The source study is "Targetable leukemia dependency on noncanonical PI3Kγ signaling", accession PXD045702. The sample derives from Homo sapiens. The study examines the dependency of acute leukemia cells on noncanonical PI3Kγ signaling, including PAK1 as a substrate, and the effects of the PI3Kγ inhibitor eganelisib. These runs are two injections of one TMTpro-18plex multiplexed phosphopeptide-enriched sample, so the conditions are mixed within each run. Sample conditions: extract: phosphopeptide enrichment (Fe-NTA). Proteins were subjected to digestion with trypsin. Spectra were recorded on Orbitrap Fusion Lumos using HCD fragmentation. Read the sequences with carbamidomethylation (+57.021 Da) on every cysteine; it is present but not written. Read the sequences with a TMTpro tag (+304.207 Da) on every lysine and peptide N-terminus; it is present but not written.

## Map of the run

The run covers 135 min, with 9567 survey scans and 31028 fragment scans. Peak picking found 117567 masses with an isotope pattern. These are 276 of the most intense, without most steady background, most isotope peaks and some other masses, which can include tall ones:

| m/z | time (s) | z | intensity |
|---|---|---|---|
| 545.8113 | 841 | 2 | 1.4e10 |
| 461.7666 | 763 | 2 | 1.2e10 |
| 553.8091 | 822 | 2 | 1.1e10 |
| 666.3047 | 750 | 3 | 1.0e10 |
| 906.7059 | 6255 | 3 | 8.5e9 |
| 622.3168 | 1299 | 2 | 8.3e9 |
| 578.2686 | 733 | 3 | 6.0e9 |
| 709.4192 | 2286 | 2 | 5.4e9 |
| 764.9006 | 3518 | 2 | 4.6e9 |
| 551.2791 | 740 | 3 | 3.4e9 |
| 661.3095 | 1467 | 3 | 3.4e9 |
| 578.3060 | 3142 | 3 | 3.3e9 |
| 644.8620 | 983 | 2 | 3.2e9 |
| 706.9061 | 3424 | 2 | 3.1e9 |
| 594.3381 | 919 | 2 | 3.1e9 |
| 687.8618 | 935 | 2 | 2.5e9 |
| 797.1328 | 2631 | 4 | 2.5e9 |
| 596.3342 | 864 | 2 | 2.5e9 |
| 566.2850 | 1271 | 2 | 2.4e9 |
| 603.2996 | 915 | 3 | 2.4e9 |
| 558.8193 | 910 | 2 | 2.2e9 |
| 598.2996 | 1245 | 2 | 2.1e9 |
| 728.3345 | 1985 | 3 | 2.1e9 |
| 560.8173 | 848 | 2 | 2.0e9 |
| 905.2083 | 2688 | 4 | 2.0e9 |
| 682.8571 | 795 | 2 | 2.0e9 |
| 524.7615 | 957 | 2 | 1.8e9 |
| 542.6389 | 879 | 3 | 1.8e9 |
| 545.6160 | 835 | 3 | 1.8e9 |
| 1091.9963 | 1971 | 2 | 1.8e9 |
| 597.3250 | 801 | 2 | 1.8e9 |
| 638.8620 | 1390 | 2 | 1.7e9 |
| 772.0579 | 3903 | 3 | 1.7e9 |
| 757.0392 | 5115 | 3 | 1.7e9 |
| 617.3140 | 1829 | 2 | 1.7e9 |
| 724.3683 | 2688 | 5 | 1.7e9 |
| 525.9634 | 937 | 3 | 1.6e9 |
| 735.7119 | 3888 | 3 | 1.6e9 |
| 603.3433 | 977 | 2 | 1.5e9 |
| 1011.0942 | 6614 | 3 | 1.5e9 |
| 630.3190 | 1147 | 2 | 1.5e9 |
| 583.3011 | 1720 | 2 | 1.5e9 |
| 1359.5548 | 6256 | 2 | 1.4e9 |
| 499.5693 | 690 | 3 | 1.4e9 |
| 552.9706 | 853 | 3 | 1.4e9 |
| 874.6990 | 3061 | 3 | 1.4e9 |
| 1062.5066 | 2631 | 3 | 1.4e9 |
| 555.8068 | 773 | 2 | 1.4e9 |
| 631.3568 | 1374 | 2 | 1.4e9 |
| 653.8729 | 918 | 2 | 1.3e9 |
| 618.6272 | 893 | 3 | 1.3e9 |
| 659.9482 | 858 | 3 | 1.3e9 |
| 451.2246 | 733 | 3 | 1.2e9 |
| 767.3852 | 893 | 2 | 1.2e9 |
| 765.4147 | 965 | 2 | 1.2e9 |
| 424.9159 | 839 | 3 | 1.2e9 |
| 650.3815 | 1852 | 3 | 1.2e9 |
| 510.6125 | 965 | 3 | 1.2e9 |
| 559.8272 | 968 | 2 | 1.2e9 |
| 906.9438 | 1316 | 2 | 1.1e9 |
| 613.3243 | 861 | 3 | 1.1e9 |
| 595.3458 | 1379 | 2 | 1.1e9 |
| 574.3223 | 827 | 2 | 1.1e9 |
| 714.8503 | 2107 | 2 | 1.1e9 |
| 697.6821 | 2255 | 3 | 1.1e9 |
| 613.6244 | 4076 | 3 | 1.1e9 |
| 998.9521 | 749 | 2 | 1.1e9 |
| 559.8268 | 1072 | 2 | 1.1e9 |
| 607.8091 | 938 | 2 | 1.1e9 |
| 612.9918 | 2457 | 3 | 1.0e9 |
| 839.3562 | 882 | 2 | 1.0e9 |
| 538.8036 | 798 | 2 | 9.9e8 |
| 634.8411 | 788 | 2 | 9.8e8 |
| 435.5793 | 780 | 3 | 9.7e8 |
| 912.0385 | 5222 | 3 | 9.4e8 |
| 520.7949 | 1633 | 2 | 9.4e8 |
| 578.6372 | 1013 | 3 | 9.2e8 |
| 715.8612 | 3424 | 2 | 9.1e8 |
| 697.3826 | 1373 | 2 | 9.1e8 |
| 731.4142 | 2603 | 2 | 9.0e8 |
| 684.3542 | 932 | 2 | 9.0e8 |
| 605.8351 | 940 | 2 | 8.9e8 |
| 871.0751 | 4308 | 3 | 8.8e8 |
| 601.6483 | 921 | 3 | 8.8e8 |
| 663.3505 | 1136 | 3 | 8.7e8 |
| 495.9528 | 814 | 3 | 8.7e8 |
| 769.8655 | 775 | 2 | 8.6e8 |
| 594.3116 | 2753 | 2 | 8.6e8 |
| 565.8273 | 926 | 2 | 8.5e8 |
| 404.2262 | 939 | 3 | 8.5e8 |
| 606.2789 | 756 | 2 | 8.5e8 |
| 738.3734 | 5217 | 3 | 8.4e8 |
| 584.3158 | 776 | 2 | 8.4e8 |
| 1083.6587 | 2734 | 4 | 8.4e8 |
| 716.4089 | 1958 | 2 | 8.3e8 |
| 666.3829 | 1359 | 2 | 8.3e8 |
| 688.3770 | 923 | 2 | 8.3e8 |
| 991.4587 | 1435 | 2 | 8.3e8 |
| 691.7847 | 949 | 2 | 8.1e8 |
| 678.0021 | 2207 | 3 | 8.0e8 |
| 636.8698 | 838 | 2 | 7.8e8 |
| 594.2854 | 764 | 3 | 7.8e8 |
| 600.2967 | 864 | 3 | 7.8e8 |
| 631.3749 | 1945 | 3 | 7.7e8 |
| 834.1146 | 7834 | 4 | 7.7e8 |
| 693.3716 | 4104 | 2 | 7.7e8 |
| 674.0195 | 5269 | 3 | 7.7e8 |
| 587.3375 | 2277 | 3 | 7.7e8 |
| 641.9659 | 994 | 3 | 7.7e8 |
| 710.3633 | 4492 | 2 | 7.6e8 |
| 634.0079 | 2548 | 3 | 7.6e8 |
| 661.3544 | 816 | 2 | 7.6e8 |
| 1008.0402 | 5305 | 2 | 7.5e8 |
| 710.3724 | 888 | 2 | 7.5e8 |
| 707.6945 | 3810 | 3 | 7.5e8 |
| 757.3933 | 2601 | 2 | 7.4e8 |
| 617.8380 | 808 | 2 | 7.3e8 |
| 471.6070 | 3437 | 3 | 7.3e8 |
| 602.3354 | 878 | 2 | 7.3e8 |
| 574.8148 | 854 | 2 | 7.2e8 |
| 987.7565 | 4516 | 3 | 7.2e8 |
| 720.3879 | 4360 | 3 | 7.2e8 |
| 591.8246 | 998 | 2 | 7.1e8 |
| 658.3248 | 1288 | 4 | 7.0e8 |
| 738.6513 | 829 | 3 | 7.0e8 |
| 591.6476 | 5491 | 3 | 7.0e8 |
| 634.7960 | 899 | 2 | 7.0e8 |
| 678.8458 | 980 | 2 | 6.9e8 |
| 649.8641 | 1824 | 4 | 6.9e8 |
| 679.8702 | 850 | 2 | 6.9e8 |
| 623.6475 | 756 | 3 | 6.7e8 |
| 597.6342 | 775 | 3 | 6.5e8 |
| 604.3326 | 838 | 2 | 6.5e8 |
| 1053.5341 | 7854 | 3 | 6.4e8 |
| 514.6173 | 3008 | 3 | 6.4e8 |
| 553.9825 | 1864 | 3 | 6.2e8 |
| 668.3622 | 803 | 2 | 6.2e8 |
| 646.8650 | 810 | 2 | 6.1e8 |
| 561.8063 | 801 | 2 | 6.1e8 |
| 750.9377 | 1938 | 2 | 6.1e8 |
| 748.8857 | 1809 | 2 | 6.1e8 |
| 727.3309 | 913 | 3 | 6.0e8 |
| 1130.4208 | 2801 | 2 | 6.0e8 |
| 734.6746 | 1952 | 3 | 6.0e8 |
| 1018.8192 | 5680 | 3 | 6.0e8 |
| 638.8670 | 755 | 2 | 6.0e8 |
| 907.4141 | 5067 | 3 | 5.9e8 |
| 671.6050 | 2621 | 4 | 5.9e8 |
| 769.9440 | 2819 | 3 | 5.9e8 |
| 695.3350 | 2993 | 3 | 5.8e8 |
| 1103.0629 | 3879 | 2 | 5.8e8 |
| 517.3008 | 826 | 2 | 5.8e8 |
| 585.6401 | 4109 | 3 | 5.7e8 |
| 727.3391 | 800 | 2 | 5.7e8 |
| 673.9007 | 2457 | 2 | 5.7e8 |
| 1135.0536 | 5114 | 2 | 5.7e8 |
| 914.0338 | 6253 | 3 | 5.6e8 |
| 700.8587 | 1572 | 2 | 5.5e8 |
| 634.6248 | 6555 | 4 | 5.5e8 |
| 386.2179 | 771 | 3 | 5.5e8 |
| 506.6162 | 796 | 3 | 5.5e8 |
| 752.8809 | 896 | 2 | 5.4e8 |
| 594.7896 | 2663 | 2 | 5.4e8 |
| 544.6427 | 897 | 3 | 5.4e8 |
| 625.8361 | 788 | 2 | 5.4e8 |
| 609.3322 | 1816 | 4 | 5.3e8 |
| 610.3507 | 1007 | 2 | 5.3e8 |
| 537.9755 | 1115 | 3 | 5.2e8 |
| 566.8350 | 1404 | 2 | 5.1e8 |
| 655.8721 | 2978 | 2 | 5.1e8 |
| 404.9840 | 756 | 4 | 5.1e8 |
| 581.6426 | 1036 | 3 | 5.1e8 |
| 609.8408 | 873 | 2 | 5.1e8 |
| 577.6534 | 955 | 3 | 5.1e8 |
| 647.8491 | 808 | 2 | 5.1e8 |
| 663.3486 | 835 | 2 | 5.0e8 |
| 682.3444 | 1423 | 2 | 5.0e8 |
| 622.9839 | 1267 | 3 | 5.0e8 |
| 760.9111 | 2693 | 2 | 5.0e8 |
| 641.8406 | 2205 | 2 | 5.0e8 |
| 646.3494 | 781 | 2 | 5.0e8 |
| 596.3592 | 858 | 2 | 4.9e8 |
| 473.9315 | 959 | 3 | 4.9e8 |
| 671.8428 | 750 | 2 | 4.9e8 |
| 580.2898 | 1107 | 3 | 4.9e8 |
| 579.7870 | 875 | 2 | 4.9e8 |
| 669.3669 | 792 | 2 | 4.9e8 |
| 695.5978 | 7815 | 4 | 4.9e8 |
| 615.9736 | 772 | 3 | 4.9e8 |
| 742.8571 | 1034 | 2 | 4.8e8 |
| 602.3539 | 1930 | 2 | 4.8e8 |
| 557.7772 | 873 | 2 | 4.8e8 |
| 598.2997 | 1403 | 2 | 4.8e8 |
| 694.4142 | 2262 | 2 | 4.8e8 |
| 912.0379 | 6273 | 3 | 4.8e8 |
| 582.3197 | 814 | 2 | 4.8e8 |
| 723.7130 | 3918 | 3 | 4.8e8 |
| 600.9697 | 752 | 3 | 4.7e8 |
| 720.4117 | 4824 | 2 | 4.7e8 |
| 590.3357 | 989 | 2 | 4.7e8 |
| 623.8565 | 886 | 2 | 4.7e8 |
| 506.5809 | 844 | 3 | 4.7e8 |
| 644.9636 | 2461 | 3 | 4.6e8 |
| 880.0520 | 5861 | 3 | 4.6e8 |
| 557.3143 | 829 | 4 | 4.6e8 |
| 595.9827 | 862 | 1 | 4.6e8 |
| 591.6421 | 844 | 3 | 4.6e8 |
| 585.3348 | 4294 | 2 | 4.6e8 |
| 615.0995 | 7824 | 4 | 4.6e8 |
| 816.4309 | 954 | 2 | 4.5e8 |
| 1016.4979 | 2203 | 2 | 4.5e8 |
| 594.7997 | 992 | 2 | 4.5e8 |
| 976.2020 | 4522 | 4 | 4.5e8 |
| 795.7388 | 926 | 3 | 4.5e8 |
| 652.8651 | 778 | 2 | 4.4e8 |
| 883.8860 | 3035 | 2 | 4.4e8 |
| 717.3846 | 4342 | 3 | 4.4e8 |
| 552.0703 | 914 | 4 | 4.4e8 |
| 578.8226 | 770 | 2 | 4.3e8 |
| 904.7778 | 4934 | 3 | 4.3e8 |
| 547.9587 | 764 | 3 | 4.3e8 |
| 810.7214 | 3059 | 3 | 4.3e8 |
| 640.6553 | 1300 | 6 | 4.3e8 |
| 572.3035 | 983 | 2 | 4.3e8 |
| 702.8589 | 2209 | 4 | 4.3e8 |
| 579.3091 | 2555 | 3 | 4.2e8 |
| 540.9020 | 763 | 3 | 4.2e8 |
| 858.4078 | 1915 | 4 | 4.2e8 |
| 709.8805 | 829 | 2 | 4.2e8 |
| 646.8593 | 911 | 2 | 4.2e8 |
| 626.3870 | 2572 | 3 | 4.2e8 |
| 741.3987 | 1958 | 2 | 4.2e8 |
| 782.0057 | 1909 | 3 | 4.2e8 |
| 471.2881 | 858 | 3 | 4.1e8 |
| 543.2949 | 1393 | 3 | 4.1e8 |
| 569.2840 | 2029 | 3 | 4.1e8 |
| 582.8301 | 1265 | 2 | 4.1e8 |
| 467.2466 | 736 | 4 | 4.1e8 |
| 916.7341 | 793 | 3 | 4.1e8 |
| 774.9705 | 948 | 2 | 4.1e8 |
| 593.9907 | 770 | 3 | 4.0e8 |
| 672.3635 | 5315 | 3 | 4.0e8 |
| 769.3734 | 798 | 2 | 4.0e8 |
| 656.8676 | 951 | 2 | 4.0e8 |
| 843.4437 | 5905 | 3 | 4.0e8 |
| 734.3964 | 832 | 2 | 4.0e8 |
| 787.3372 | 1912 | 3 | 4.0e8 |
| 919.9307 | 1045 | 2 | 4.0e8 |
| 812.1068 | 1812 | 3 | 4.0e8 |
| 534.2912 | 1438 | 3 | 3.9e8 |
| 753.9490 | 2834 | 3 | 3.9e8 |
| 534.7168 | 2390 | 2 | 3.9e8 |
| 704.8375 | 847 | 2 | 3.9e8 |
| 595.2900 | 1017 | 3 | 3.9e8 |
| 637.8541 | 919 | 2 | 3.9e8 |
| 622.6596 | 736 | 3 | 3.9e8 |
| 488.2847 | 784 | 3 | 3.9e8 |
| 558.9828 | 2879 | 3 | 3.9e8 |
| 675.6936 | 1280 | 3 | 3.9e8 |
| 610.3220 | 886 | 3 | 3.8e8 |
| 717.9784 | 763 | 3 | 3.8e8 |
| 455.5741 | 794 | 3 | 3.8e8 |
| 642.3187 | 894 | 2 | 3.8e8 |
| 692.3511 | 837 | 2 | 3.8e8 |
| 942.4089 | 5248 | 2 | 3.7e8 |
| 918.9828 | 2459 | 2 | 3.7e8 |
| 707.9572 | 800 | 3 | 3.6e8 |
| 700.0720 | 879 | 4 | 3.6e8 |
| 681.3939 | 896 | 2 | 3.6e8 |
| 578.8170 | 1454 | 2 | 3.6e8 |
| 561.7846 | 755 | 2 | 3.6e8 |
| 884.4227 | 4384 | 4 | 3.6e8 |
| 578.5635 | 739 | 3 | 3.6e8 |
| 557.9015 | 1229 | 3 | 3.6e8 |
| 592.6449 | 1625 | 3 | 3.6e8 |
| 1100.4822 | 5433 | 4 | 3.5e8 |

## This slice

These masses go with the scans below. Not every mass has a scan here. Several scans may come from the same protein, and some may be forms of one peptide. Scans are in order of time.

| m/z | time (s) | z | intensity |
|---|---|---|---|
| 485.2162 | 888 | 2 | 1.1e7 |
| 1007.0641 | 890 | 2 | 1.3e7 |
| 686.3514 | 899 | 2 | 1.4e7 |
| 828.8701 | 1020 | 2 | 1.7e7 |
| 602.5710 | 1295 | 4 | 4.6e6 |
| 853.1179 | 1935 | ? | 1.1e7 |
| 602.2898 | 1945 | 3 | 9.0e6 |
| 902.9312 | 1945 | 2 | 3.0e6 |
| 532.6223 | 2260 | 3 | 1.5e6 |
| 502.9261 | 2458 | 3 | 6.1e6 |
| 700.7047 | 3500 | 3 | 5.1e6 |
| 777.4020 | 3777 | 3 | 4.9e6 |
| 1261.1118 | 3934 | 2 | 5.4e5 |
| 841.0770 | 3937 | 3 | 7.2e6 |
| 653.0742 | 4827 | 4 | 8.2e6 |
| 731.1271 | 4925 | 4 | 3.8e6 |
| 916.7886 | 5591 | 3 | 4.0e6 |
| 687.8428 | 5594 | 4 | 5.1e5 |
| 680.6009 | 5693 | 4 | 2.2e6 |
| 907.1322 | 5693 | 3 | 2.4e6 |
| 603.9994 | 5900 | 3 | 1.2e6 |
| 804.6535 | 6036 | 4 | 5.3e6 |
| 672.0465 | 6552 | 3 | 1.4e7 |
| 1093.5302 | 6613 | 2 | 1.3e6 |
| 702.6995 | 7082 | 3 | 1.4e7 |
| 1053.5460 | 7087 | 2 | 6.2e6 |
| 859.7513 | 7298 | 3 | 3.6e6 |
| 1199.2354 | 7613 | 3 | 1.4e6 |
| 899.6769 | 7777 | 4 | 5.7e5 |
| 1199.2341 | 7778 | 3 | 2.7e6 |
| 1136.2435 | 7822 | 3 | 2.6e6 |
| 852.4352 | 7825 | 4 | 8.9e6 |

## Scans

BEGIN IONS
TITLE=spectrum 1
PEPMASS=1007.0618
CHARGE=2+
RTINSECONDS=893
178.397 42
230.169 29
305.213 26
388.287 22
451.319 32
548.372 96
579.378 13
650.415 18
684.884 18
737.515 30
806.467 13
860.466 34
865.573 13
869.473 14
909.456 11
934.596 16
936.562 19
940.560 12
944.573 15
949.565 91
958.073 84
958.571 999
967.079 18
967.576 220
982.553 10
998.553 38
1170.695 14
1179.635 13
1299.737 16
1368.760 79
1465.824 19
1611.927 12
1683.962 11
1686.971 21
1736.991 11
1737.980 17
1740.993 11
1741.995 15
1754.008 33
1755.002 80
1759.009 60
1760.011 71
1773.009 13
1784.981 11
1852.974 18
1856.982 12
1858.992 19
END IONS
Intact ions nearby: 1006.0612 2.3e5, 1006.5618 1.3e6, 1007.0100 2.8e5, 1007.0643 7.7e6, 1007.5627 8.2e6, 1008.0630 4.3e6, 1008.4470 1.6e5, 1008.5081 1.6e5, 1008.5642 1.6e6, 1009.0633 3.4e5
Best candidate: KQS[Phospho]TTEAQK, medium; alternatively KQST[Phospho]TEAQK, very low; alternatively KQSTT[Phospho]EAQK, very low
Too few site-determining ions to place the modification firmly.
From: Nuclear mitotic apparatus protein 1 (NUMA1, Q14980)
Ion assignments (top candidate):
958.073 p-98(2+)
998.553 p-17(2+)
451.319 y1
737.515 b1
305.213 whole tag
650.415 y3
934.596 b3-98
579.378 y2
865.573 b2

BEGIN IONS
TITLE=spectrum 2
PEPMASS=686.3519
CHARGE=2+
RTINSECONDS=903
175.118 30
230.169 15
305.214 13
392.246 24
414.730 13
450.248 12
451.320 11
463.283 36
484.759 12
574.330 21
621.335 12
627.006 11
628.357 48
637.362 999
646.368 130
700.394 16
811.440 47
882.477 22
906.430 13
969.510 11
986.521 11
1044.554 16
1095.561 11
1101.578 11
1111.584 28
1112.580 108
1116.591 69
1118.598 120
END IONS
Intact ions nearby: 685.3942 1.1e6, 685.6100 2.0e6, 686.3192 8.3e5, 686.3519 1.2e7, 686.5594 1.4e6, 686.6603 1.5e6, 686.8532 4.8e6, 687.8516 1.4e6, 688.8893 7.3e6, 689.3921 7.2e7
Best candidate: SAPAS[Phospho]QASLR, high
From: Nuclear mitotic apparatus protein 1 (NUMA1, Q14980)
Ion assignments:
637.362 p-98(2+)
811.440 y8-98
463.283 b2
175.118 y1
392.246 b1
882.477 y9-98
574.330 y5
700.394 b5-98
305.214 whole tag
986.521 b8-98

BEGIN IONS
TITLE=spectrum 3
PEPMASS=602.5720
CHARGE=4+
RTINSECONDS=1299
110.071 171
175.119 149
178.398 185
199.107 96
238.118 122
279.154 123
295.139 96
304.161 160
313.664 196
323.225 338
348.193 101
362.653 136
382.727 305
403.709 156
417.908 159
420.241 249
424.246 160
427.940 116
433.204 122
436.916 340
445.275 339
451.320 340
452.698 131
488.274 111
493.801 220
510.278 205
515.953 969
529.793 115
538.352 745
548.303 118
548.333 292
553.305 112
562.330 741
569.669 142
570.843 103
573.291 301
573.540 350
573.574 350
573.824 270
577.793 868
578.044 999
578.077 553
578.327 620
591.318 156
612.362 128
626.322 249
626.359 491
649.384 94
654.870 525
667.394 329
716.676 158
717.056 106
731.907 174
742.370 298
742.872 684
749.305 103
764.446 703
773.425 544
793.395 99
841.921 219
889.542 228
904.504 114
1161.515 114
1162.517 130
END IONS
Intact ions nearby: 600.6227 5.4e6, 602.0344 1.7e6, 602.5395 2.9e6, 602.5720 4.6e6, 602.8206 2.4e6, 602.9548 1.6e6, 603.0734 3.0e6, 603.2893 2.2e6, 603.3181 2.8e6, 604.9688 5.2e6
Best candidate: RVSLEPHQGPGT[Phospho]PESK, high
From: Nuclear mitotic apparatus protein 1 (NUMA1, Q14980)
Ion assignments:
538.352 y2
562.330 b7(2+)
764.446 y4
578.327 p-98(4+) iso1
578.077 p-98(4+)
773.425 b12-98(2+)
654.870 b9(2+)
626.359 b8(2+)
436.916 b9(3+)
451.320 y1
445.275 b5(2+)
667.394 y3
382.727 y4(2+)
889.542 b5
493.801 b6(2+)
731.907 b11(2+)
110.071 immonium H
424.246 y5-98(2+)
417.908 b8(3+)
529.793 y8-98(2+)
904.504 y6-98
488.274 b11(3+)
649.384 y3-18

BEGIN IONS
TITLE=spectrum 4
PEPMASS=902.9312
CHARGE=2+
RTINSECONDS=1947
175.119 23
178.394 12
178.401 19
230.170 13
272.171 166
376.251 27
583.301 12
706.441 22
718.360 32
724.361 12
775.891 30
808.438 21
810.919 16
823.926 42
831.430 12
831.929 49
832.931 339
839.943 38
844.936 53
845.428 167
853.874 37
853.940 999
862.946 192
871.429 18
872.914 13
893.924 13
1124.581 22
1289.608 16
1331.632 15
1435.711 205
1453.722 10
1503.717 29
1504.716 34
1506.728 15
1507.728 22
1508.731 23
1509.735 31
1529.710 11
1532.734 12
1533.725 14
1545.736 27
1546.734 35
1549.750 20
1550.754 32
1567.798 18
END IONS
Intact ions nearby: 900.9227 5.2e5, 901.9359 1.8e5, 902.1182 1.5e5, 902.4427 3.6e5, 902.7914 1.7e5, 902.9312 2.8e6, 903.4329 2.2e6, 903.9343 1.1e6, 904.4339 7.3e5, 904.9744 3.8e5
Best candidate: ATSCFPRPMT[Phospho]PR, high
From: Nuclear mitotic apparatus protein 1 (NUMA1, Q14980)
Ion assignments:
853.940 p-98(2+)
1435.711 b10-98
272.171 y2
718.360 b10-98(2+)
376.251 b1
175.119 y1
1124.581 b7
871.429 b5
1331.632 y11-98
893.924 p-18(2+)
583.301 y5-98
724.361 b4

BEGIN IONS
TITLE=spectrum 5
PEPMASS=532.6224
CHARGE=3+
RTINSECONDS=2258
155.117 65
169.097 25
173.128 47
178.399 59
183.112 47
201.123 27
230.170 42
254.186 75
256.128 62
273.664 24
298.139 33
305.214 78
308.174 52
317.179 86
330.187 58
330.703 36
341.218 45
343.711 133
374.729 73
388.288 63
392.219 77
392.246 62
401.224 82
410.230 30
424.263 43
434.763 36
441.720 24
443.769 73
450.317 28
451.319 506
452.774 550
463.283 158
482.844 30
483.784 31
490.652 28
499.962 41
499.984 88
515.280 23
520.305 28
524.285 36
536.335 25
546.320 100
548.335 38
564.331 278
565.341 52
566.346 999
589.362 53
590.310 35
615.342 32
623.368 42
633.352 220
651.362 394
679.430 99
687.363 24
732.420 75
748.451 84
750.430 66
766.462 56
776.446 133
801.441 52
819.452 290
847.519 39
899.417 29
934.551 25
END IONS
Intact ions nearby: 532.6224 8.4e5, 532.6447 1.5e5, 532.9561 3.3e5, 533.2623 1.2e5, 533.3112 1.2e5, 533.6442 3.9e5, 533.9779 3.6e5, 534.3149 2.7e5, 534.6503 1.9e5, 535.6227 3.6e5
Best candidate: SATSVS[Phospho]LDK, high
From: Intermembrane lipid transfer protein VPS13D (VPS13D, Q5THJ4)
Ion assignments:
566.346 y2
451.319 y1
651.362 b4
819.452 b6-98
564.331 b3
633.352 b4-18
463.283 b2
546.320 b3-18
679.430 y3
748.451 y4-98
305.214 whole tag
732.420 b5-18
374.729 y4-98(2+)
750.430 b5
392.246 b1
424.263 y5-98(2+)
623.368 a4
499.962 p-98(3+)
847.519 y5-98
548.335 y2-18
899.417 b6-18
536.335 a3
934.551 y6-98

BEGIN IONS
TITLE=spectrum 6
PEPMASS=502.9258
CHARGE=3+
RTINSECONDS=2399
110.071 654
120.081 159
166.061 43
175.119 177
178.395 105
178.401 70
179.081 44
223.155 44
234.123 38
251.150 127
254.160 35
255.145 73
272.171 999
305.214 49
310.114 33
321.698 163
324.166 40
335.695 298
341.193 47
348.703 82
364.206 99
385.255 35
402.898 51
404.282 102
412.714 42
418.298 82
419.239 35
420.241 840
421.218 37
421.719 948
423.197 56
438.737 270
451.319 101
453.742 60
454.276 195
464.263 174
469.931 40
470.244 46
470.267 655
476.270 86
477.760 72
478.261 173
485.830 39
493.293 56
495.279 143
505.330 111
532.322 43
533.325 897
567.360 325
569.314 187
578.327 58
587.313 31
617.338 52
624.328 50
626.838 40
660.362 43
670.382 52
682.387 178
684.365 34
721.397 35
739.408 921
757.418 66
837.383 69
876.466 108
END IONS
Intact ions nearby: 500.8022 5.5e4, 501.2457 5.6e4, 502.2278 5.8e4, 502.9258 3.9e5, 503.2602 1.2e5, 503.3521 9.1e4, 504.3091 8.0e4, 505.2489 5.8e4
Best candidate: DLHGDLLS[Phospho]PR, high
From: Probable ribonuclease ZC3H12D (ZC3H12D, A2A288)
Ion assignments:
272.171 y2
421.719 b5(2+)
739.408 y7-98
533.325 b2
420.241 b1
470.267 p-98(3+)
110.071 immonium H
567.360 y5-98
335.695 b3(2+)
438.737 y8-98(2+)
454.276 y4-98
569.314 b8-98(2+)
682.387 y6-98
175.119 y1
478.261 b6(2+)
495.279 y9-98(2+)
251.150 internal LH
505.330 a2
876.466 y8-98
364.206 b4(2+)
255.145 y2-17
837.383 y7
423.197 internal LHGD
670.382 b3
305.214 whole tag
341.193 y3-98
223.155 internal LH-28
412.714 b5-18(2+)
324.166 y5-18(2+)
254.160 y2-18
310.114 internal HGD

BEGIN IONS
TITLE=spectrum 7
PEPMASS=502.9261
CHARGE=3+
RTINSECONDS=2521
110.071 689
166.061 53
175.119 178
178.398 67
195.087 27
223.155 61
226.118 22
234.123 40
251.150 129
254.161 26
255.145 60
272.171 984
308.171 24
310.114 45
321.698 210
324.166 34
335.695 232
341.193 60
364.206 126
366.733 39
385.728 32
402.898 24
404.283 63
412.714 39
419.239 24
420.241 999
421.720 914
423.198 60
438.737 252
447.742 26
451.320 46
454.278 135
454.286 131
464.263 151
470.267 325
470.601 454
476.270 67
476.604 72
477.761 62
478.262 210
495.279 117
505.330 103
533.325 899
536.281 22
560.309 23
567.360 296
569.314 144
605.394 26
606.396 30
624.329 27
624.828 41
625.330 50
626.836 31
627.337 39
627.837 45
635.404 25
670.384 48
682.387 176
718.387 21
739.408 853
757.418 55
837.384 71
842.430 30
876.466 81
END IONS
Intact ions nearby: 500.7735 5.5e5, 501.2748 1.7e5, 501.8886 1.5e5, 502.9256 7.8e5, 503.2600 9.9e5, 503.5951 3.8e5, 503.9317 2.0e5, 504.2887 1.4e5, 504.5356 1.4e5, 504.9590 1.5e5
The same precursor as scan 6, but 2 min later. Shared peaks include that scan's b3, b3(2+), b4(2+), b5(2+), b6(2+), y1, y2 and y7.
Best candidate: DLHGDLLS[Phospho]PR, high
From: Probable ribonuclease ZC3H12D (ZC3H12D, A2A288)
Ion assignments:
420.241 b1
272.171 y2
421.720 b5(2+)
533.325 b2
739.408 y7-98
110.071 immonium H
470.601 p-98(3+) iso1
470.267 p-98(3+)
567.360 y5-98
438.737 y8-98(2+)
335.695 b3(2+)
478.262 b6(2+)
175.119 y1
682.387 y6-98
569.314 b8-98(2+)
454.278 y4-98
251.150 internal LH
364.206 b4(2+)
495.279 y9-98(2+)
505.330 a2
876.466 y8-98
837.384 y7
223.155 internal LH-28
423.198 internal LHGD
255.145 y2-17
341.193 y3-98
670.384 b3
310.114 internal HGD
412.714 b5-18(2+)
324.166 y5-18(2+)
842.430 b5
195.087 internal HG
254.161 y2-18
308.171 internal LHG

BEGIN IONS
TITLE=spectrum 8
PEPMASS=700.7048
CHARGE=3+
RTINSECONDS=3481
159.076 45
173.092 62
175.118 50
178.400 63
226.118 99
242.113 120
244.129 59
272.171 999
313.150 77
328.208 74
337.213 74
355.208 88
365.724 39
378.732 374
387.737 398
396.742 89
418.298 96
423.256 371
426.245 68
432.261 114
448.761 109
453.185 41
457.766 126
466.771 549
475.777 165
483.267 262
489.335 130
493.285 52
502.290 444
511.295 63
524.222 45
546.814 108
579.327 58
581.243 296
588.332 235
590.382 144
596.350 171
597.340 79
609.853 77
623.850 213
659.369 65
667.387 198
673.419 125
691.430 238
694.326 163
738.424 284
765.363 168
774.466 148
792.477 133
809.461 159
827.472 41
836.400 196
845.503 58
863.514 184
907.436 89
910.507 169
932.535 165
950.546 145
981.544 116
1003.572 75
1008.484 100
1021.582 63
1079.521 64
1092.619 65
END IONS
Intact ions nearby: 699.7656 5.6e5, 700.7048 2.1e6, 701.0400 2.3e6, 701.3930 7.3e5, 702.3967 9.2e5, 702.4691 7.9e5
Best candidate: IATTTASAATAAAIGAT[Phospho]PR, high
From: Nuclear mitotic apparatus protein 1 (NUMA1, Q14980)
Ion assignments:
272.171 y2
581.243 y5
738.424 y8-98
483.267 y5-98
691.430 b4
667.387 y7-98
836.400 y8
863.514 b6
596.350 y6-98
910.507 y10-98
765.363 y7
932.535 b7-18
694.326 y6
809.461 y9-98
774.466 b5-18
950.546 b7
590.382 b3
792.477 b5
489.335 b2
673.419 b4-18
981.544 y11-98
1008.484 y10
226.118 internal AAT-18
418.298 b1
907.436 y9
355.208 y3-98
1003.572 b8-18
426.245 y4-98
1092.619 b9
1079.521 y11
1021.582 b8
173.092 internal AT
244.129 internal AAT
845.503 b6-18
175.118 y1
524.222 y4
159.076 internal AS
453.185 y3

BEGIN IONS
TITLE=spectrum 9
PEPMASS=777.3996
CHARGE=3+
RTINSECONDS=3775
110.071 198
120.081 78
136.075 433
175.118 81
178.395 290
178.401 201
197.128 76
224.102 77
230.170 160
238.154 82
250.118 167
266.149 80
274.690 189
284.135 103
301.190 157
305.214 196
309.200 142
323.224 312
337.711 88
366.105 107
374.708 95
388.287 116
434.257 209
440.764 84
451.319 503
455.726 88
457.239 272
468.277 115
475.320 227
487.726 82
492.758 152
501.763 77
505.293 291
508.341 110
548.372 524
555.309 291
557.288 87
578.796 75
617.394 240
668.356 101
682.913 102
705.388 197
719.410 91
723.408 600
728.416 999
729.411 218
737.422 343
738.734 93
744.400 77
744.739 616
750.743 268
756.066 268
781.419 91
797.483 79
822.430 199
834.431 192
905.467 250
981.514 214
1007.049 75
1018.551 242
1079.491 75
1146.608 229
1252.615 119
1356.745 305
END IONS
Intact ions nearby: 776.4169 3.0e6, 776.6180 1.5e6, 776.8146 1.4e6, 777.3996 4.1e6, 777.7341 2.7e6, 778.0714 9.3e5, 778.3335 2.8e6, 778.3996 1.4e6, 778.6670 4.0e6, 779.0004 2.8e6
Best candidate: RAS[Phospho]M[Oxidation]QPIQIAEGTGITTR, high
From: Nuclear mitotic apparatus protein 1 (NUMA1, Q14980)
Ion assignments:
744.739 p-98(3+)
1356.745 y13
756.066 p-64(3+)
905.467 y9
1018.551 y10
1146.608 y11
705.388 y7
305.214 whole tag
834.431 y8
301.190 b3-98(2+)
374.708 b4-98(2+)
487.726 b5(2+)
175.118 y1

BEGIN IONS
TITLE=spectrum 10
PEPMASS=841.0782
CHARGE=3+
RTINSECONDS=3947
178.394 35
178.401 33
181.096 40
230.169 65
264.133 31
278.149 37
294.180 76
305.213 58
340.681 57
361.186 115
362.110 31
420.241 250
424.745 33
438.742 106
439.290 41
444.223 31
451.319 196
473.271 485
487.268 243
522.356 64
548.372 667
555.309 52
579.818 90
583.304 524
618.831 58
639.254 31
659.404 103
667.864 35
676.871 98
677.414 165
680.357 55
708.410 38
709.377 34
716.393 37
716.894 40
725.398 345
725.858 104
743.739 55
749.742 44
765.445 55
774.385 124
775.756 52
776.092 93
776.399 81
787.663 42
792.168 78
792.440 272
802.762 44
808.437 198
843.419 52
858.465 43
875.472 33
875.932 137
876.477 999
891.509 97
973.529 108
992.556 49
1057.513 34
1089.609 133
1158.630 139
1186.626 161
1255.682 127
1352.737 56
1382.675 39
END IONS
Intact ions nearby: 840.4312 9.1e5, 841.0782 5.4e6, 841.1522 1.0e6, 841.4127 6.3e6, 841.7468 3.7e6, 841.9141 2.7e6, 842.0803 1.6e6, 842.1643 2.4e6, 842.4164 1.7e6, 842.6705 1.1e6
Best candidate: DYPLT[Phospho]PPPS[Phospho]PTVDEPK, high
From: Intermembrane lipid transfer protein VPS13D (VPS13D, Q5THJ4)
Ion assignments:
876.477 b5-98
548.372 y2
583.304 b2
725.398 y11-98(2+)
792.440 y4
420.241 b1
451.319 y1
677.414 y3
1158.630 y8-98
1089.609 y7
1255.682 y9-98
774.385 y11(2+)
973.529 b6-98
725.858 y10(2+)
659.404 y3-18
676.871 y10-98(2+)
891.509 y5
579.818 y8-98(2+)
305.213 whole tag
1352.737 y10-98
680.357 b3
555.309 a2
992.556 y6
362.110 internal PPS[Phospho]

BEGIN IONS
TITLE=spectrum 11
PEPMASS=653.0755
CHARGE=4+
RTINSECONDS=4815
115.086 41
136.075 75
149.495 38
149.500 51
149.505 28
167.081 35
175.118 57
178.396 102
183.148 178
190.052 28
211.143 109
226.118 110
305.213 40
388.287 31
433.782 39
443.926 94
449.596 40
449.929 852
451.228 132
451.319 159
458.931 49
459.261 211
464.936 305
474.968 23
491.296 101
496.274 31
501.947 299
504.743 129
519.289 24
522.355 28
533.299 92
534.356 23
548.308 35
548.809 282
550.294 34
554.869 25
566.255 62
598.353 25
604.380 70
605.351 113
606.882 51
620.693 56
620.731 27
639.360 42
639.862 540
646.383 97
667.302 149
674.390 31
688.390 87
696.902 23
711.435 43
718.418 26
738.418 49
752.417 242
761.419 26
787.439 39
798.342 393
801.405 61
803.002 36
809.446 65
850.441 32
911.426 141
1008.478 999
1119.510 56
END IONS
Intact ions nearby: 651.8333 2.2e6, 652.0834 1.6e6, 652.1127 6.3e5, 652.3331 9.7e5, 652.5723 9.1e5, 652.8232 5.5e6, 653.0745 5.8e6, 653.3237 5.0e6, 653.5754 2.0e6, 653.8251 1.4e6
Best candidate: EKDDLS[Phospho]PQPLMTDFER, high
From: Intermembrane lipid transfer protein VPS13D (VPS13D, Q5THJ4)
Ion assignments:
1008.478 y8
639.862 b6-98(2+)
798.342 y6
548.809 b4(2+)
752.417 b8-98(2+)
183.148 internal PL-28
667.302 y5
911.426 y7
451.228 y3
504.743 y8(2+)
605.351 b5(2+)
226.118 y3(2+)
211.143 internal PL
491.296 b3(2+)
688.390 b7-98(2+)
566.255 y4
801.405 b8(2+)
175.118 y1
1119.510 y9-17
305.213 whole tag
433.782 b2(2+)

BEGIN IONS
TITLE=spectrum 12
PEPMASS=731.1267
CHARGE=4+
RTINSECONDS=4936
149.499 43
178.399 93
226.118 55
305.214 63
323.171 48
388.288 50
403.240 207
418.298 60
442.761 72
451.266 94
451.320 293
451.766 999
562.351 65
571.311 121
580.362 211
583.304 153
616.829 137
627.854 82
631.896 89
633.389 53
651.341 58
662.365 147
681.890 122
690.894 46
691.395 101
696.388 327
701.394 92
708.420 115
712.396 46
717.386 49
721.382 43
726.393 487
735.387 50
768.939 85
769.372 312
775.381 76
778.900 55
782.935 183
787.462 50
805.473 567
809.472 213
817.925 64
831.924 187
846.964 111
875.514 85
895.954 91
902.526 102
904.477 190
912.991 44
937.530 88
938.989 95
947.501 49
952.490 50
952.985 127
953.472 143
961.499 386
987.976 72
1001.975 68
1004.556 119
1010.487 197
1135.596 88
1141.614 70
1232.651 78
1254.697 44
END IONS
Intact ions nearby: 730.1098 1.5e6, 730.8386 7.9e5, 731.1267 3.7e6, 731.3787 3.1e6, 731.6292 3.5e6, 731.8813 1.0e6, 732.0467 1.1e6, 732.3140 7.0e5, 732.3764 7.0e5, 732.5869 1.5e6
Best candidate: LSQLEEHLS[Phospho]QLQDNPPQEK, high
From: Nuclear mitotic apparatus protein 1 (NUMA1, Q14980)
Ion assignments:
451.766 y5(2+)
805.473 y4
726.393 b10-98(2+)
961.499 b14-98(2+)
451.320 y1
580.362 y2
403.240 y4(2+)
1010.487 b14(2+)
904.477 b13-98(2+)
831.924 b11(2+)
782.935 b11-98(2+)
662.365 b9-98(2+)
953.472 b13(2+)
571.311 b7(2+)
1004.556 b6
708.420 y3
846.964 b12-98(2+)
902.526 y5
691.395 y3-17
895.954 b12(2+)
875.514 b5
627.854 b8(2+)
775.381 b10(2+)
442.761 y5-18(2+)
1141.614 b7
1001.975 b14-17(2+)
562.351 y2-18
305.214 whole tag
418.298 b1
226.118 internal PQ
633.389 b3
787.462 y4-18
323.171 internal PPQ
1254.697 b8

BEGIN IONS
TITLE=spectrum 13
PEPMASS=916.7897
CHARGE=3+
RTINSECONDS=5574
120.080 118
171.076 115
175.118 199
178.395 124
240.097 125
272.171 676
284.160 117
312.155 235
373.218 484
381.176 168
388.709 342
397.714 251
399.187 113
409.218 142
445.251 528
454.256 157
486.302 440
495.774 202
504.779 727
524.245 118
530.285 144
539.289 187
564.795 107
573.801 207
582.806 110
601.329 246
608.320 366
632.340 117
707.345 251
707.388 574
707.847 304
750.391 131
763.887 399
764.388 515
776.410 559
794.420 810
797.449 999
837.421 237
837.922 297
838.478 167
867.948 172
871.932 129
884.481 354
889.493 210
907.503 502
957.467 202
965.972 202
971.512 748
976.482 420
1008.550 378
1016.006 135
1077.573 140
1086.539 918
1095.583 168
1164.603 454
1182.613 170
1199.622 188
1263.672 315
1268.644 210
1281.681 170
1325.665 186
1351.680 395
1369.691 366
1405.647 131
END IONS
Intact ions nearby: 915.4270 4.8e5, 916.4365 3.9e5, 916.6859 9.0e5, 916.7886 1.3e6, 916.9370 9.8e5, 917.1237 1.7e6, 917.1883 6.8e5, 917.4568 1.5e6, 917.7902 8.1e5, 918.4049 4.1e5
Best candidate: SSEVSLTSSVTS[Phospho]LDSSPVDLTPR, high
From: 5'-AMP-activated protein kinase catalytic subunit alpha-1 (PRKAA1, Q13131)
Ion assignments:
797.449 y7
1086.539 y10
794.420 b5
971.512 y9
272.171 y2
707.388 b4
776.410 b5-18
907.503 b6
373.218 y3
1164.603 b9-18
486.302 y4
1008.550 b7
608.320 b3
1369.691 y13-98
884.481 y8
1263.672 b10-18
601.329 y5
312.155 internal PVD
889.493 b6-18
1268.644 y12-98
175.118 y1
1199.622 y11
1182.613 b9
1281.681 b10
1095.583 b8
1077.573 b8-18
284.160 internal SPV
399.187 internal SPVD

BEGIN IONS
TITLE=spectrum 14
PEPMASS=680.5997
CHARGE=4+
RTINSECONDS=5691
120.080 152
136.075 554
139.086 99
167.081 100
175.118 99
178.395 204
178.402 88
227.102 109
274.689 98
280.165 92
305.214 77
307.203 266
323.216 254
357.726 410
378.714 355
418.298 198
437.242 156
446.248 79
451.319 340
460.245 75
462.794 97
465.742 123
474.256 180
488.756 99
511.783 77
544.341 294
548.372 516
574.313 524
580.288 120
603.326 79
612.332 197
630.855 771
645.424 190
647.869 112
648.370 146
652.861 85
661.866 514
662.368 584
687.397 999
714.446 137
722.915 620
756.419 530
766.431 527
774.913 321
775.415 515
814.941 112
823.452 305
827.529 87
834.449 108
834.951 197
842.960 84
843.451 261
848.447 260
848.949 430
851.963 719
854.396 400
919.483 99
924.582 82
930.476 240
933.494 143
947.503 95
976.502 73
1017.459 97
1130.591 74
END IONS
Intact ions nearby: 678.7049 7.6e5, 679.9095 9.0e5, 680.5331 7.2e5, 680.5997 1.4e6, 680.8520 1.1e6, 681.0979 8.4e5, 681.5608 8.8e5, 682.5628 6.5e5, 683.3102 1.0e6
Best candidate: LGS[Phospho]PDYGNSALLSLPGYRPTTR, high
From: Nuclear mitotic apparatus protein 1 (NUMA1, Q14980)
Ion assignments:
687.397 y12(2+)
630.855 y11(2+)
851.963 y16(2+)
722.915 y13(2+)
136.075 immonium Y
756.419 b5-98
766.431 y14(2+)
574.313 y10(2+)
775.415 y6-18
854.396 b5
823.452 y15(2+)
544.341 b3-98
843.451 y16-17(2+)
930.476 y8-17
418.298 b1
474.256 y8(2+)
933.494 y17(2+)
465.742 y8-17(2+)
814.941 y15-17(2+)
919.483 b6-98
175.118 y1
1017.459 b6
947.503 y8
842.960 y16-18(2+)
305.214 whole tag
1130.591 y10-17
976.502 b7-98

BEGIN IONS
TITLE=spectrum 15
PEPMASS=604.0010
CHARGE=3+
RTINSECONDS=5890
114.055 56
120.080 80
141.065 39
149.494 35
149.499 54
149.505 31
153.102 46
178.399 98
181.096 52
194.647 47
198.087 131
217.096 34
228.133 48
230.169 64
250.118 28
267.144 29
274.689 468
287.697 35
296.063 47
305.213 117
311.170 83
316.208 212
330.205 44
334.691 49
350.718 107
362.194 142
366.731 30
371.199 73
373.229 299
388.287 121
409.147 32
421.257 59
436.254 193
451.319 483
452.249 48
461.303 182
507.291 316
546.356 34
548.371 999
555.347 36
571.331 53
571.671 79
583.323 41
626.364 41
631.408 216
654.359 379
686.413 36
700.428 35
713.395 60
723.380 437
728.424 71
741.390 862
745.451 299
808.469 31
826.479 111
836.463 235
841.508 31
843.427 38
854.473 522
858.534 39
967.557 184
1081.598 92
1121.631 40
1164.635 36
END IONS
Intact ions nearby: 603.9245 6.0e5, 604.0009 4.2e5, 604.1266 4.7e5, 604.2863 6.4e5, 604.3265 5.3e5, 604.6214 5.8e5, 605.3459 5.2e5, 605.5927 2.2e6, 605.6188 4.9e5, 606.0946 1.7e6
Best candidate: MAFSILNT[Phospho]PK, high
From: Nuclear mitotic apparatus protein 1 (NUMA1, Q14980)
Ion assignments:
548.371 y2
741.390 b4
854.473 b5
451.319 y1
274.689 y2(2+)
723.380 b4-18
654.359 b3
507.291 b2
745.451 y4-98
373.229 y4-98(2+)
836.463 b5-18
631.408 y3-98
316.208 y3-98(2+)
436.254 b1
967.557 b6
305.213 whole tag
826.479 a5
1081.598 b7
120.080 immonium F
713.395 a4
228.133 internal LN
296.063 internal NT[Phospho]
626.364 a3
858.534 y5-98
843.427 y4
1164.635 b8-98
409.147 internal LNT[Phospho]

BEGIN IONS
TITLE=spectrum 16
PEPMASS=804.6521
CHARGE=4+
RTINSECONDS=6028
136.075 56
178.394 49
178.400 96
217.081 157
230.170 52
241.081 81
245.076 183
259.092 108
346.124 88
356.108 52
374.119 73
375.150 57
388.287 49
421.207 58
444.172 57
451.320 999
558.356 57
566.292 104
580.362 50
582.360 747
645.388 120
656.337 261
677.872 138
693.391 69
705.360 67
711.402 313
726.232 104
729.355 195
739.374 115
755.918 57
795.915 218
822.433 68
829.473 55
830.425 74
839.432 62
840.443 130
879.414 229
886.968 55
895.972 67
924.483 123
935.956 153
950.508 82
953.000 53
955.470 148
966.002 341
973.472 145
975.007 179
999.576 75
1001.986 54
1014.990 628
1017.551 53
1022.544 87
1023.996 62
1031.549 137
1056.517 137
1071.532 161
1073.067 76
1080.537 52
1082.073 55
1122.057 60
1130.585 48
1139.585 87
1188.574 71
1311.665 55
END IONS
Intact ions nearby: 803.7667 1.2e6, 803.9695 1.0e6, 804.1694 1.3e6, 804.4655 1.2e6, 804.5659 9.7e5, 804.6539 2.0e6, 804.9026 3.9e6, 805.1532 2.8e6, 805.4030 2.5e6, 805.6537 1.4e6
Best candidate: TCYPLESRPS[Phospho]LSLGTITDEEMK, fairly high
From: Nuclear mitotic apparatus protein 1 (NUMA1, Q14980)
Ion assignments:
451.320 y1
582.360 y2
1014.990 b15-18(2+)
711.402 y3
656.337 b8(2+)
879.414 b12-18(2+)
795.915 b11-98(2+)
729.355 b3
245.076 internal DE
975.007 b15-98(2+)
1071.532 b16-18(2+)
217.081 internal ES
935.956 b13-18(2+)
955.470 y5
973.472 b14(2+)
1056.517 y6
1031.549 b16-98(2+)
840.443 y4
924.483 b14-98(2+)
739.374 b10-98(2+)
259.092 internal EE
566.292 b2
346.124 internal TDE
1139.585 b18-98(2+)
241.081 internal EE-18
374.119 internal DEE
1188.574 b18(2+)
693.391 y3-18
822.433 y4-18
895.972 b13-98(2+)
839.432 b12-98(2+)
1023.996 b15(2+)
1122.057 b17-18(2+)
136.075 immonium Y
1082.073 b17-98(2+)
1311.665 b8
1080.537 b16(2+)
356.108 internal DEE-18

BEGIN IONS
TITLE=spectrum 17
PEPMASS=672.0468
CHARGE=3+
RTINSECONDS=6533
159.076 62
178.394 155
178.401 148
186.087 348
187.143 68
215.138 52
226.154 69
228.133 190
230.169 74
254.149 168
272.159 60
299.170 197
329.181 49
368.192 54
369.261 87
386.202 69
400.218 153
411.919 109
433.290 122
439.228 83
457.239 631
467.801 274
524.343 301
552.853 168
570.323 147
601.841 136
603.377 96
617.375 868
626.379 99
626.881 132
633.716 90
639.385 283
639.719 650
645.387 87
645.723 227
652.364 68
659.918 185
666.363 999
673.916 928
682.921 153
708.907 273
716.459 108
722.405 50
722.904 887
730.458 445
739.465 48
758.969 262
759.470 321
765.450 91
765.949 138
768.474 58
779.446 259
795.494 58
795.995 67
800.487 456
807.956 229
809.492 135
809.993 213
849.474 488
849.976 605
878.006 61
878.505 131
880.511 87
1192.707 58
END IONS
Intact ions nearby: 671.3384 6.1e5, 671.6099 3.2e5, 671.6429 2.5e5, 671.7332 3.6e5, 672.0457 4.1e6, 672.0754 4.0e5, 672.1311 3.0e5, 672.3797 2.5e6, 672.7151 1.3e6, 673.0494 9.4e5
Best candidate: not identified

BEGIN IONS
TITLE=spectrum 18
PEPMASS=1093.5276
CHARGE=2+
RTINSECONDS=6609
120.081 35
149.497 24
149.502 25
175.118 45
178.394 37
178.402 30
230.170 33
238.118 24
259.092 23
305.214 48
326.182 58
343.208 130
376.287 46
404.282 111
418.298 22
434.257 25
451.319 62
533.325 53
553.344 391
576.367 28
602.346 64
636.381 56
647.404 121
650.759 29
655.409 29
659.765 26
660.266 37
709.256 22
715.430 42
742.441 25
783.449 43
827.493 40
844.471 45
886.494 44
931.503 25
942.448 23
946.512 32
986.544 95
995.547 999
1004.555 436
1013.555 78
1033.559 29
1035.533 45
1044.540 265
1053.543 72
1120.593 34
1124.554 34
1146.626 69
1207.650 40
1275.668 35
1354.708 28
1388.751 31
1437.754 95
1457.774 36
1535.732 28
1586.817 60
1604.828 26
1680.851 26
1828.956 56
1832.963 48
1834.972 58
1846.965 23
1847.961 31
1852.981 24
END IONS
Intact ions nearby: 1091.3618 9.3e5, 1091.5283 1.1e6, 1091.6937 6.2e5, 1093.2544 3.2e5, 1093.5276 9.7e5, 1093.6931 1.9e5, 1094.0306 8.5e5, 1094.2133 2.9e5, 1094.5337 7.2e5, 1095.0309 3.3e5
Best candidate: VES[Phospho]LESLYFT[Phospho]PIPAR, high
From: Nuclear mitotic apparatus protein 1 (NUMA1, Q14980)
Ion assignments:
553.344 y5
1044.540 p-98(2+)
343.208 y3
404.282 b1
1146.626 y10-98
602.346 b3-98
326.182 y3-17
636.381 y6-98
533.325 b2
305.214 whole tag
376.287 a1
844.471 b5-98
175.118 y1
783.449 y7-98
715.430 b4-98
1207.650 b8-98
1275.668 y11-98
120.081 immonium F
1124.554 b7-18
946.512 y8-98
1388.751 y12-98
1354.708 b9-98
1535.732 b10-98
931.503 b6-98
942.448 b5

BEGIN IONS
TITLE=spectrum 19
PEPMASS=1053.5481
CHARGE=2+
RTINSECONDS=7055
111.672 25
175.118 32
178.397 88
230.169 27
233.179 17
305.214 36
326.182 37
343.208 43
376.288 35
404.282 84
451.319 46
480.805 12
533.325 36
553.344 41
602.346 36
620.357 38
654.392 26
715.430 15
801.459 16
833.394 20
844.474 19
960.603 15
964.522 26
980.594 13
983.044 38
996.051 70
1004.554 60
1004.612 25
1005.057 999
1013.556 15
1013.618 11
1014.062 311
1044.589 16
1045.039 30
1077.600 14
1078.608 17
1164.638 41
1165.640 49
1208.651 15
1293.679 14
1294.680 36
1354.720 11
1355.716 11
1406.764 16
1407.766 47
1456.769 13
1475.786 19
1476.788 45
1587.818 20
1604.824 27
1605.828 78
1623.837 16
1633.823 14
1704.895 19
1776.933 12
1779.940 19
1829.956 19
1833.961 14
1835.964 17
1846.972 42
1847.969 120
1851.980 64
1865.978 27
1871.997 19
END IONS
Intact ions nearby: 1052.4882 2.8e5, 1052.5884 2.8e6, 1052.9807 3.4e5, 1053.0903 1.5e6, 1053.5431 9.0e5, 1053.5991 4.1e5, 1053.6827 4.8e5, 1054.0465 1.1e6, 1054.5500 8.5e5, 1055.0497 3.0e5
Against scan 18, this peptide measures about 79.96 Da lighter. Shared peaks include scan 18's b1, b2, y1, y3 and y5.
Best candidate: VES[Phospho]LESLYFTPIPAR, high
From: Nuclear mitotic apparatus protein 1 (NUMA1, Q14980)
Ion assignments:
404.282 b1
1004.554 p-98(2+)
1165.640 y10 iso1
343.208 y3
553.344 y5
1164.638 y10
326.182 y3-17
602.346 b3-98
533.325 b2
305.214 whole tag
376.288 a1
175.118 y1
1045.039 p-17(2+)
1604.824 y14-98
654.392 y6
964.522 y8
844.474 b5-98
1475.786 y13-98
1078.608 y9 iso1
1044.589 b7-98
801.459 y7
1406.764 y12
715.430 b4-98
1293.679 y11
1077.600 y9
1355.716 b9-98 iso1
1354.720 b9-98

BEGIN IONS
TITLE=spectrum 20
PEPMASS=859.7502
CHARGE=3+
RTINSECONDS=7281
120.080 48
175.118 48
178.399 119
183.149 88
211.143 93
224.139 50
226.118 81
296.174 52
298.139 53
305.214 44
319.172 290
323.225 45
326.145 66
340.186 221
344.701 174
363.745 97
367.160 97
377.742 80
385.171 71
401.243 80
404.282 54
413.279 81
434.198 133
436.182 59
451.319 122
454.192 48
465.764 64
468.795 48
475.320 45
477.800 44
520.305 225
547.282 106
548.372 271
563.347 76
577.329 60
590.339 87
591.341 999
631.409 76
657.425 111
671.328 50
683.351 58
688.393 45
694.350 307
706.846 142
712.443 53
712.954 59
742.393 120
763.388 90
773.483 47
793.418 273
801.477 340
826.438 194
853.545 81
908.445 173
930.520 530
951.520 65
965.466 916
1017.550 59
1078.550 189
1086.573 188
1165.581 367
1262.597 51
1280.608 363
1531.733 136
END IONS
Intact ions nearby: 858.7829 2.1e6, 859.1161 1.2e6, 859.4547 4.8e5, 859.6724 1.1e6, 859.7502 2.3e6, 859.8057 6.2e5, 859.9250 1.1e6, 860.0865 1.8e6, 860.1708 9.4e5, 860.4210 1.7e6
Best candidate: SQAPLESS[Phospho]LDSLGDVFLDSGR, fairly high
From: Nuclear mitotic apparatus protein 1 (NUMA1, Q14980)
Ion assignments:
591.341 b3
965.466 y9
930.520 b6
1165.581 y11
1280.608 y12
801.477 b5
694.350 y6
319.172 y3
793.418 y7
520.305 b2
340.186 internal PLE
1078.550 y10
1086.573 b8-98
908.445 y8
434.198 y4
547.282 y5
211.143 internal PL
183.149 internal PL-28
563.347 a3
1017.550 b7
1262.597 y12-18
120.080 immonium F
175.118 y1
773.483 a5
688.393 b4
305.214 whole tag

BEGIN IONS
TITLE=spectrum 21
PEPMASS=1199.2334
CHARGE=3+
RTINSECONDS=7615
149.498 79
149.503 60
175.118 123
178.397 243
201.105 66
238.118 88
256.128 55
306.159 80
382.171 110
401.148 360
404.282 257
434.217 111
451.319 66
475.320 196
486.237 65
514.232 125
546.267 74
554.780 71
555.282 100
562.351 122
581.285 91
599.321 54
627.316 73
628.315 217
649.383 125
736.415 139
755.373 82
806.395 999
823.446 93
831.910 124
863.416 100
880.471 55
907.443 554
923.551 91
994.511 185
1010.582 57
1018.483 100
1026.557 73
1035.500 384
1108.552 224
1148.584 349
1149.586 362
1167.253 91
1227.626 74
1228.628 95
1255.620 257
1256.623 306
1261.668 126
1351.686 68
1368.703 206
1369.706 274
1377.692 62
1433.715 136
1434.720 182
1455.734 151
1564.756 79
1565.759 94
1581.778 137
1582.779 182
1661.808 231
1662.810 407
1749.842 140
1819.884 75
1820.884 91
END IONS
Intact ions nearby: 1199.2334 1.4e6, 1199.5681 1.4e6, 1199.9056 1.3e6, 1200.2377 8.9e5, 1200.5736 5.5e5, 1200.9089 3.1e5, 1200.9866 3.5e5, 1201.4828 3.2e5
Best candidate: VASSSSGNNFLSGS[Phospho]PASPMGDILQTPQFQMR, medium; alternatively VASSSSGNNFLSGSPAS[Phospho]PMGDILQTPQFQMR, very low
Too few site-determining ions to place the modification firmly.
From: Nuclear mitotic apparatus protein 1 (NUMA1, Q14980)
Ion assignments (top candidate):
806.395 y6
907.443 y7
1662.810 y14 iso1
1035.500 y8
1149.586 y9 iso1
401.148 internal PMGD
1148.584 y9
1256.623 b10 iso1
1369.706 b11 iso1
404.282 b1
1255.620 b10
1661.808 y14
1108.552 b9
1368.703 b11
475.320 b2
994.511 b8
1582.779 b14-98 iso1
1434.720 y12 iso1
1455.734 b12
736.415 b5
1581.778 b14-98
1433.715 y12
1261.668 y10
649.383 b4
514.232 internal PMGDI
175.118 y1
562.351 b3
434.217 y3
1018.483 y8-17
1228.628 a10 iso1
1565.759 y13 iso1
823.446 b6
581.285 y4
1820.884 y16 iso1
238.118 internal PAS-18
306.159 y2
1564.756 y13
1819.884 y16
1227.626 a10
627.316 internal PMGDIL
1351.686 b11-17
256.128 internal PAS
880.471 b7

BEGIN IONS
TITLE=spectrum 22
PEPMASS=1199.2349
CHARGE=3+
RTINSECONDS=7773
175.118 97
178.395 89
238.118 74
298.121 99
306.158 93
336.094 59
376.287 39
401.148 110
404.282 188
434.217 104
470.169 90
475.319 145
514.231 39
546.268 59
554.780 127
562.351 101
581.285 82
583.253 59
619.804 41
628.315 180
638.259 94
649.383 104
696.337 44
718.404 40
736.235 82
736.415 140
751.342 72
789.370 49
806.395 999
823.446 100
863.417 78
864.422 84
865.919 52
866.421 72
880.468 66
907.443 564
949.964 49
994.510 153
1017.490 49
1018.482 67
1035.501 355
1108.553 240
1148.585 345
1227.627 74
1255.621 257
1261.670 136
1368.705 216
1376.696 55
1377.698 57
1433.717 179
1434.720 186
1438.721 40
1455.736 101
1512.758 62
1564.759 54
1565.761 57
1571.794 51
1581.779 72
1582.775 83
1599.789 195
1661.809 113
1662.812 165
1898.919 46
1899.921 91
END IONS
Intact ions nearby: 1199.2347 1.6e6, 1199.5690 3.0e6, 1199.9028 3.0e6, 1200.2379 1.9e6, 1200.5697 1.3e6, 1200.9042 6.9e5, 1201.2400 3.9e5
Best candidate: VASSSSGNNFLSGSPAS[Phospho]PMGDILQTPQFQMR, high
From: Nuclear mitotic apparatus protein 1 (NUMA1, Q14980)
Ion assignments:
806.395 y6
907.443 y7
1035.501 y8
1148.585 y9
1255.621 b10
1108.553 b9
1368.705 b11
1599.789 b14
404.282 b1
1434.720 y12 iso1
1433.717 y12
1662.812 y14 iso1
994.510 b8
475.319 b2
736.415 b5
1261.670 y10
1661.809 y14
401.148 internal PMGD
649.383 b4
434.217 y3
562.351 b3
1455.736 b12
823.446 b6
175.118 y1
306.158 y2
1899.921 y17-98 iso1
1582.775 b14-17
581.285 y4
1227.627 a10
866.421 y15-98(2+) iso1
1581.779 b14-18
1018.482 y8-17
880.468 b7
1512.758 b13
336.094 internal PAS[Phospho]
1565.761 y13 iso1
1377.698 y11 iso1
1376.696 y11
1564.759 y13
865.919 y15-98(2+)
1571.794 a14
1017.490 y8-18
789.370 y6-17
949.964 y17-98(2+)
1898.919 y17-98
1438.721 b12-17
718.404 b5-18
376.287 a1
514.231 internal PMGDI

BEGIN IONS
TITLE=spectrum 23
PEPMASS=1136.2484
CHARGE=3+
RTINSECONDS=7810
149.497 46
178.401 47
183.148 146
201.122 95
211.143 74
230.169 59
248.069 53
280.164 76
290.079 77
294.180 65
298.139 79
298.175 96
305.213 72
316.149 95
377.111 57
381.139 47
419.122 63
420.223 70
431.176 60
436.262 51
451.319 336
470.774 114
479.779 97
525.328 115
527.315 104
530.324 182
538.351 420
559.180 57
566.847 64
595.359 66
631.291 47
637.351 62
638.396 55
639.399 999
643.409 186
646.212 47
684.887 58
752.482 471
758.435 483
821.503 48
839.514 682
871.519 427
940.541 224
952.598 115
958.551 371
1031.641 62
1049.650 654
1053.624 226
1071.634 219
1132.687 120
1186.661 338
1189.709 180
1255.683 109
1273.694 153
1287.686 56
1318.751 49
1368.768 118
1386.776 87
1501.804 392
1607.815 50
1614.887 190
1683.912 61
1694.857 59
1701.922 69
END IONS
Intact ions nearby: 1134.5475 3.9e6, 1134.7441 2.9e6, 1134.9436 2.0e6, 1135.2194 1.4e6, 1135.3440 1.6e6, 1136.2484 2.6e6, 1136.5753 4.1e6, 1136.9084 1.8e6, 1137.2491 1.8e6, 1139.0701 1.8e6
Best candidate: PQLDLSIDSLDLSCEEGT[Phospho]PLSITSK, high
From: Nuclear mitotic apparatus protein 1 (NUMA1, Q14980)
Ion assignments:
639.399 y3
839.514 y5
1049.650 y7
758.435 b4
752.482 y4
871.519 b5
538.351 y2
1501.804 b11
958.551 b6
1186.661 b8
451.319 y1
1053.624 b7-18
940.541 b6-18
1071.634 b7
1614.887 b12
643.409 b3
530.324 b2
1189.709 y9-98
1273.694 b9
183.148 internal PL-28
1132.687 y8-98
1368.768 b10-18
525.328 y7(2+)
952.598 y6
1255.683 b9-18
298.175 internal PLS
201.122 internal LS
316.149 internal DLS
1386.776 b10
298.139 internal DLS-18
290.079 internal CE
280.164 internal PLS-18
211.143 internal PL
305.213 whole tag
1701.922 b13
595.359 y9-98(2+)
566.847 y8-98(2+)
419.122 internal CEE
1031.641 y7-18
1683.912 b13-18
431.176 internal DSLD
1694.857 y13-98
377.111 internal SCE
1287.686 y9
248.069 internal SC
1607.815 y12-98
1318.751 y10-98
821.503 y5-18

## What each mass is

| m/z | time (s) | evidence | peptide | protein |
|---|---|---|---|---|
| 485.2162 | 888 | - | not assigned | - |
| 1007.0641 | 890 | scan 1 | KQS[Phospho]TTEAQK (site uncertain) | NUMA1 |
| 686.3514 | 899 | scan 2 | SAPAS[Phospho]QASLR | NUMA1 |
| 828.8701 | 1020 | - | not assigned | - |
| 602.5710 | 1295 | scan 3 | RVSLEPHQGPGT[Phospho]PESK | NUMA1 |
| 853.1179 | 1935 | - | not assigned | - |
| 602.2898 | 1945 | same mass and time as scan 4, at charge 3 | ATSCFPRPMT[Phospho]PR | NUMA1 |
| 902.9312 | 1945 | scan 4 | ATSCFPRPMT[Phospho]PR | NUMA1 |
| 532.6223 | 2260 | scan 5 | SATSVS[Phospho]LDK | VPS13D |
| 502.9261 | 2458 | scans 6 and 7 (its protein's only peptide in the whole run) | DLHGDLLS[Phospho]PR | ZC3H12D (rests on one peptide) |
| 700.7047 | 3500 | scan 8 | IATTTASAATAAAIGAT[Phospho]PR | NUMA1 |
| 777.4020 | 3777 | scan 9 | RAS[Phospho]M[Oxidation]QPIQIAEGTGITTR | NUMA1 |
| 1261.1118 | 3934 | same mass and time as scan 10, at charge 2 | DYPLT[Phospho]PPPS[Phospho]PTVDEPK | VPS13D |
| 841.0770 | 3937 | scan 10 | DYPLT[Phospho]PPPS[Phospho]PTVDEPK | VPS13D |
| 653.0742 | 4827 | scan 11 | EKDDLS[Phospho]PQPLMTDFER | VPS13D |
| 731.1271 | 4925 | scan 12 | LSQLEEHLS[Phospho]QLQDNPPQEK | NUMA1 |
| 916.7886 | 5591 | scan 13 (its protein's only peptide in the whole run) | SSEVSLTSSVTS[Phospho]LDSSPVDLTPR | PRKAA1 (rests on one peptide) |
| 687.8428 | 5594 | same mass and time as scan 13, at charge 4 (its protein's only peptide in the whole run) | SSEVSLTSSVTS[Phospho]LDSSPVDLTPR | PRKAA1 (rests on one peptide) |
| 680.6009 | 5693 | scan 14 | LGS[Phospho]PDYGNSALLSLPGYRPTTR | NUMA1 |
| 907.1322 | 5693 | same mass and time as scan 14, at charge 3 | LGS[Phospho]PDYGNSALLSLPGYRPTTR | NUMA1 |
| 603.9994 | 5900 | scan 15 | MAFSILNT[Phospho]PK | NUMA1 |
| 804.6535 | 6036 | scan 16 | TCYPLESRPS[Phospho]LSLGTITDEEMK | NUMA1 |
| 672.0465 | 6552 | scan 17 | not assigned | - |
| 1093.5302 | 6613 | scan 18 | VES[Phospho]LESLYFT[Phospho]PIPAR | NUMA1 |
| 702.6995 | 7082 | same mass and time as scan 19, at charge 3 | VES[Phospho]LESLYFTPIPAR | NUMA1 |
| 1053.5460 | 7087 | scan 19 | VES[Phospho]LESLYFTPIPAR | NUMA1 |
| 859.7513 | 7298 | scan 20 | SQAPLESS[Phospho]LDSLGDVFLDSGR | NUMA1 |
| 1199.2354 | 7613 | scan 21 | VASSSSGNNFLSGS[Phospho]PASPMGDILQTPQFQMR (site uncertain) | NUMA1 |
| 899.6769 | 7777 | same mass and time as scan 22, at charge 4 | VASSSSGNNFLSGSPAS[Phospho]PMGDILQTPQFQMR | NUMA1 |
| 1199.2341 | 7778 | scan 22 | VASSSSGNNFLSGSPAS[Phospho]PMGDILQTPQFQMR | NUMA1 |
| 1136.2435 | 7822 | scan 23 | PQLDLSIDSLDLSCEEGT[Phospho]PLSITSK | NUMA1 |
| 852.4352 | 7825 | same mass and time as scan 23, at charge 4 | PQLDLSIDSLDLSCEEGT[Phospho]PLSITSK | NUMA1 |

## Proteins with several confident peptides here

- Scans 1, 2, 3, 4, 8, 9, 12, 14, 15, 16, 18, 19, 20, 21, 22 and 23: 14 peptides of Nuclear mitotic apparatus protein 1 (NUMA1, Q14980). These scans cover residues 187-217, 387-405, 1716-1740, 1767-1802, 1840-1849, 1860-1881, 1936-1957, 1967-1984, 1989-2004, 2006-2017, 2024-2032, 2048-2057 and 2090-2108 of its 2115 residues.
- Scans 5, 10 and 11: 3 peptides of Intermembrane lipid transfer protein VPS13D (VPS13D, Q5THJ4). These scans cover residues 1062-1070, 1133-1148 and 1757-1772 of its 4388 residues.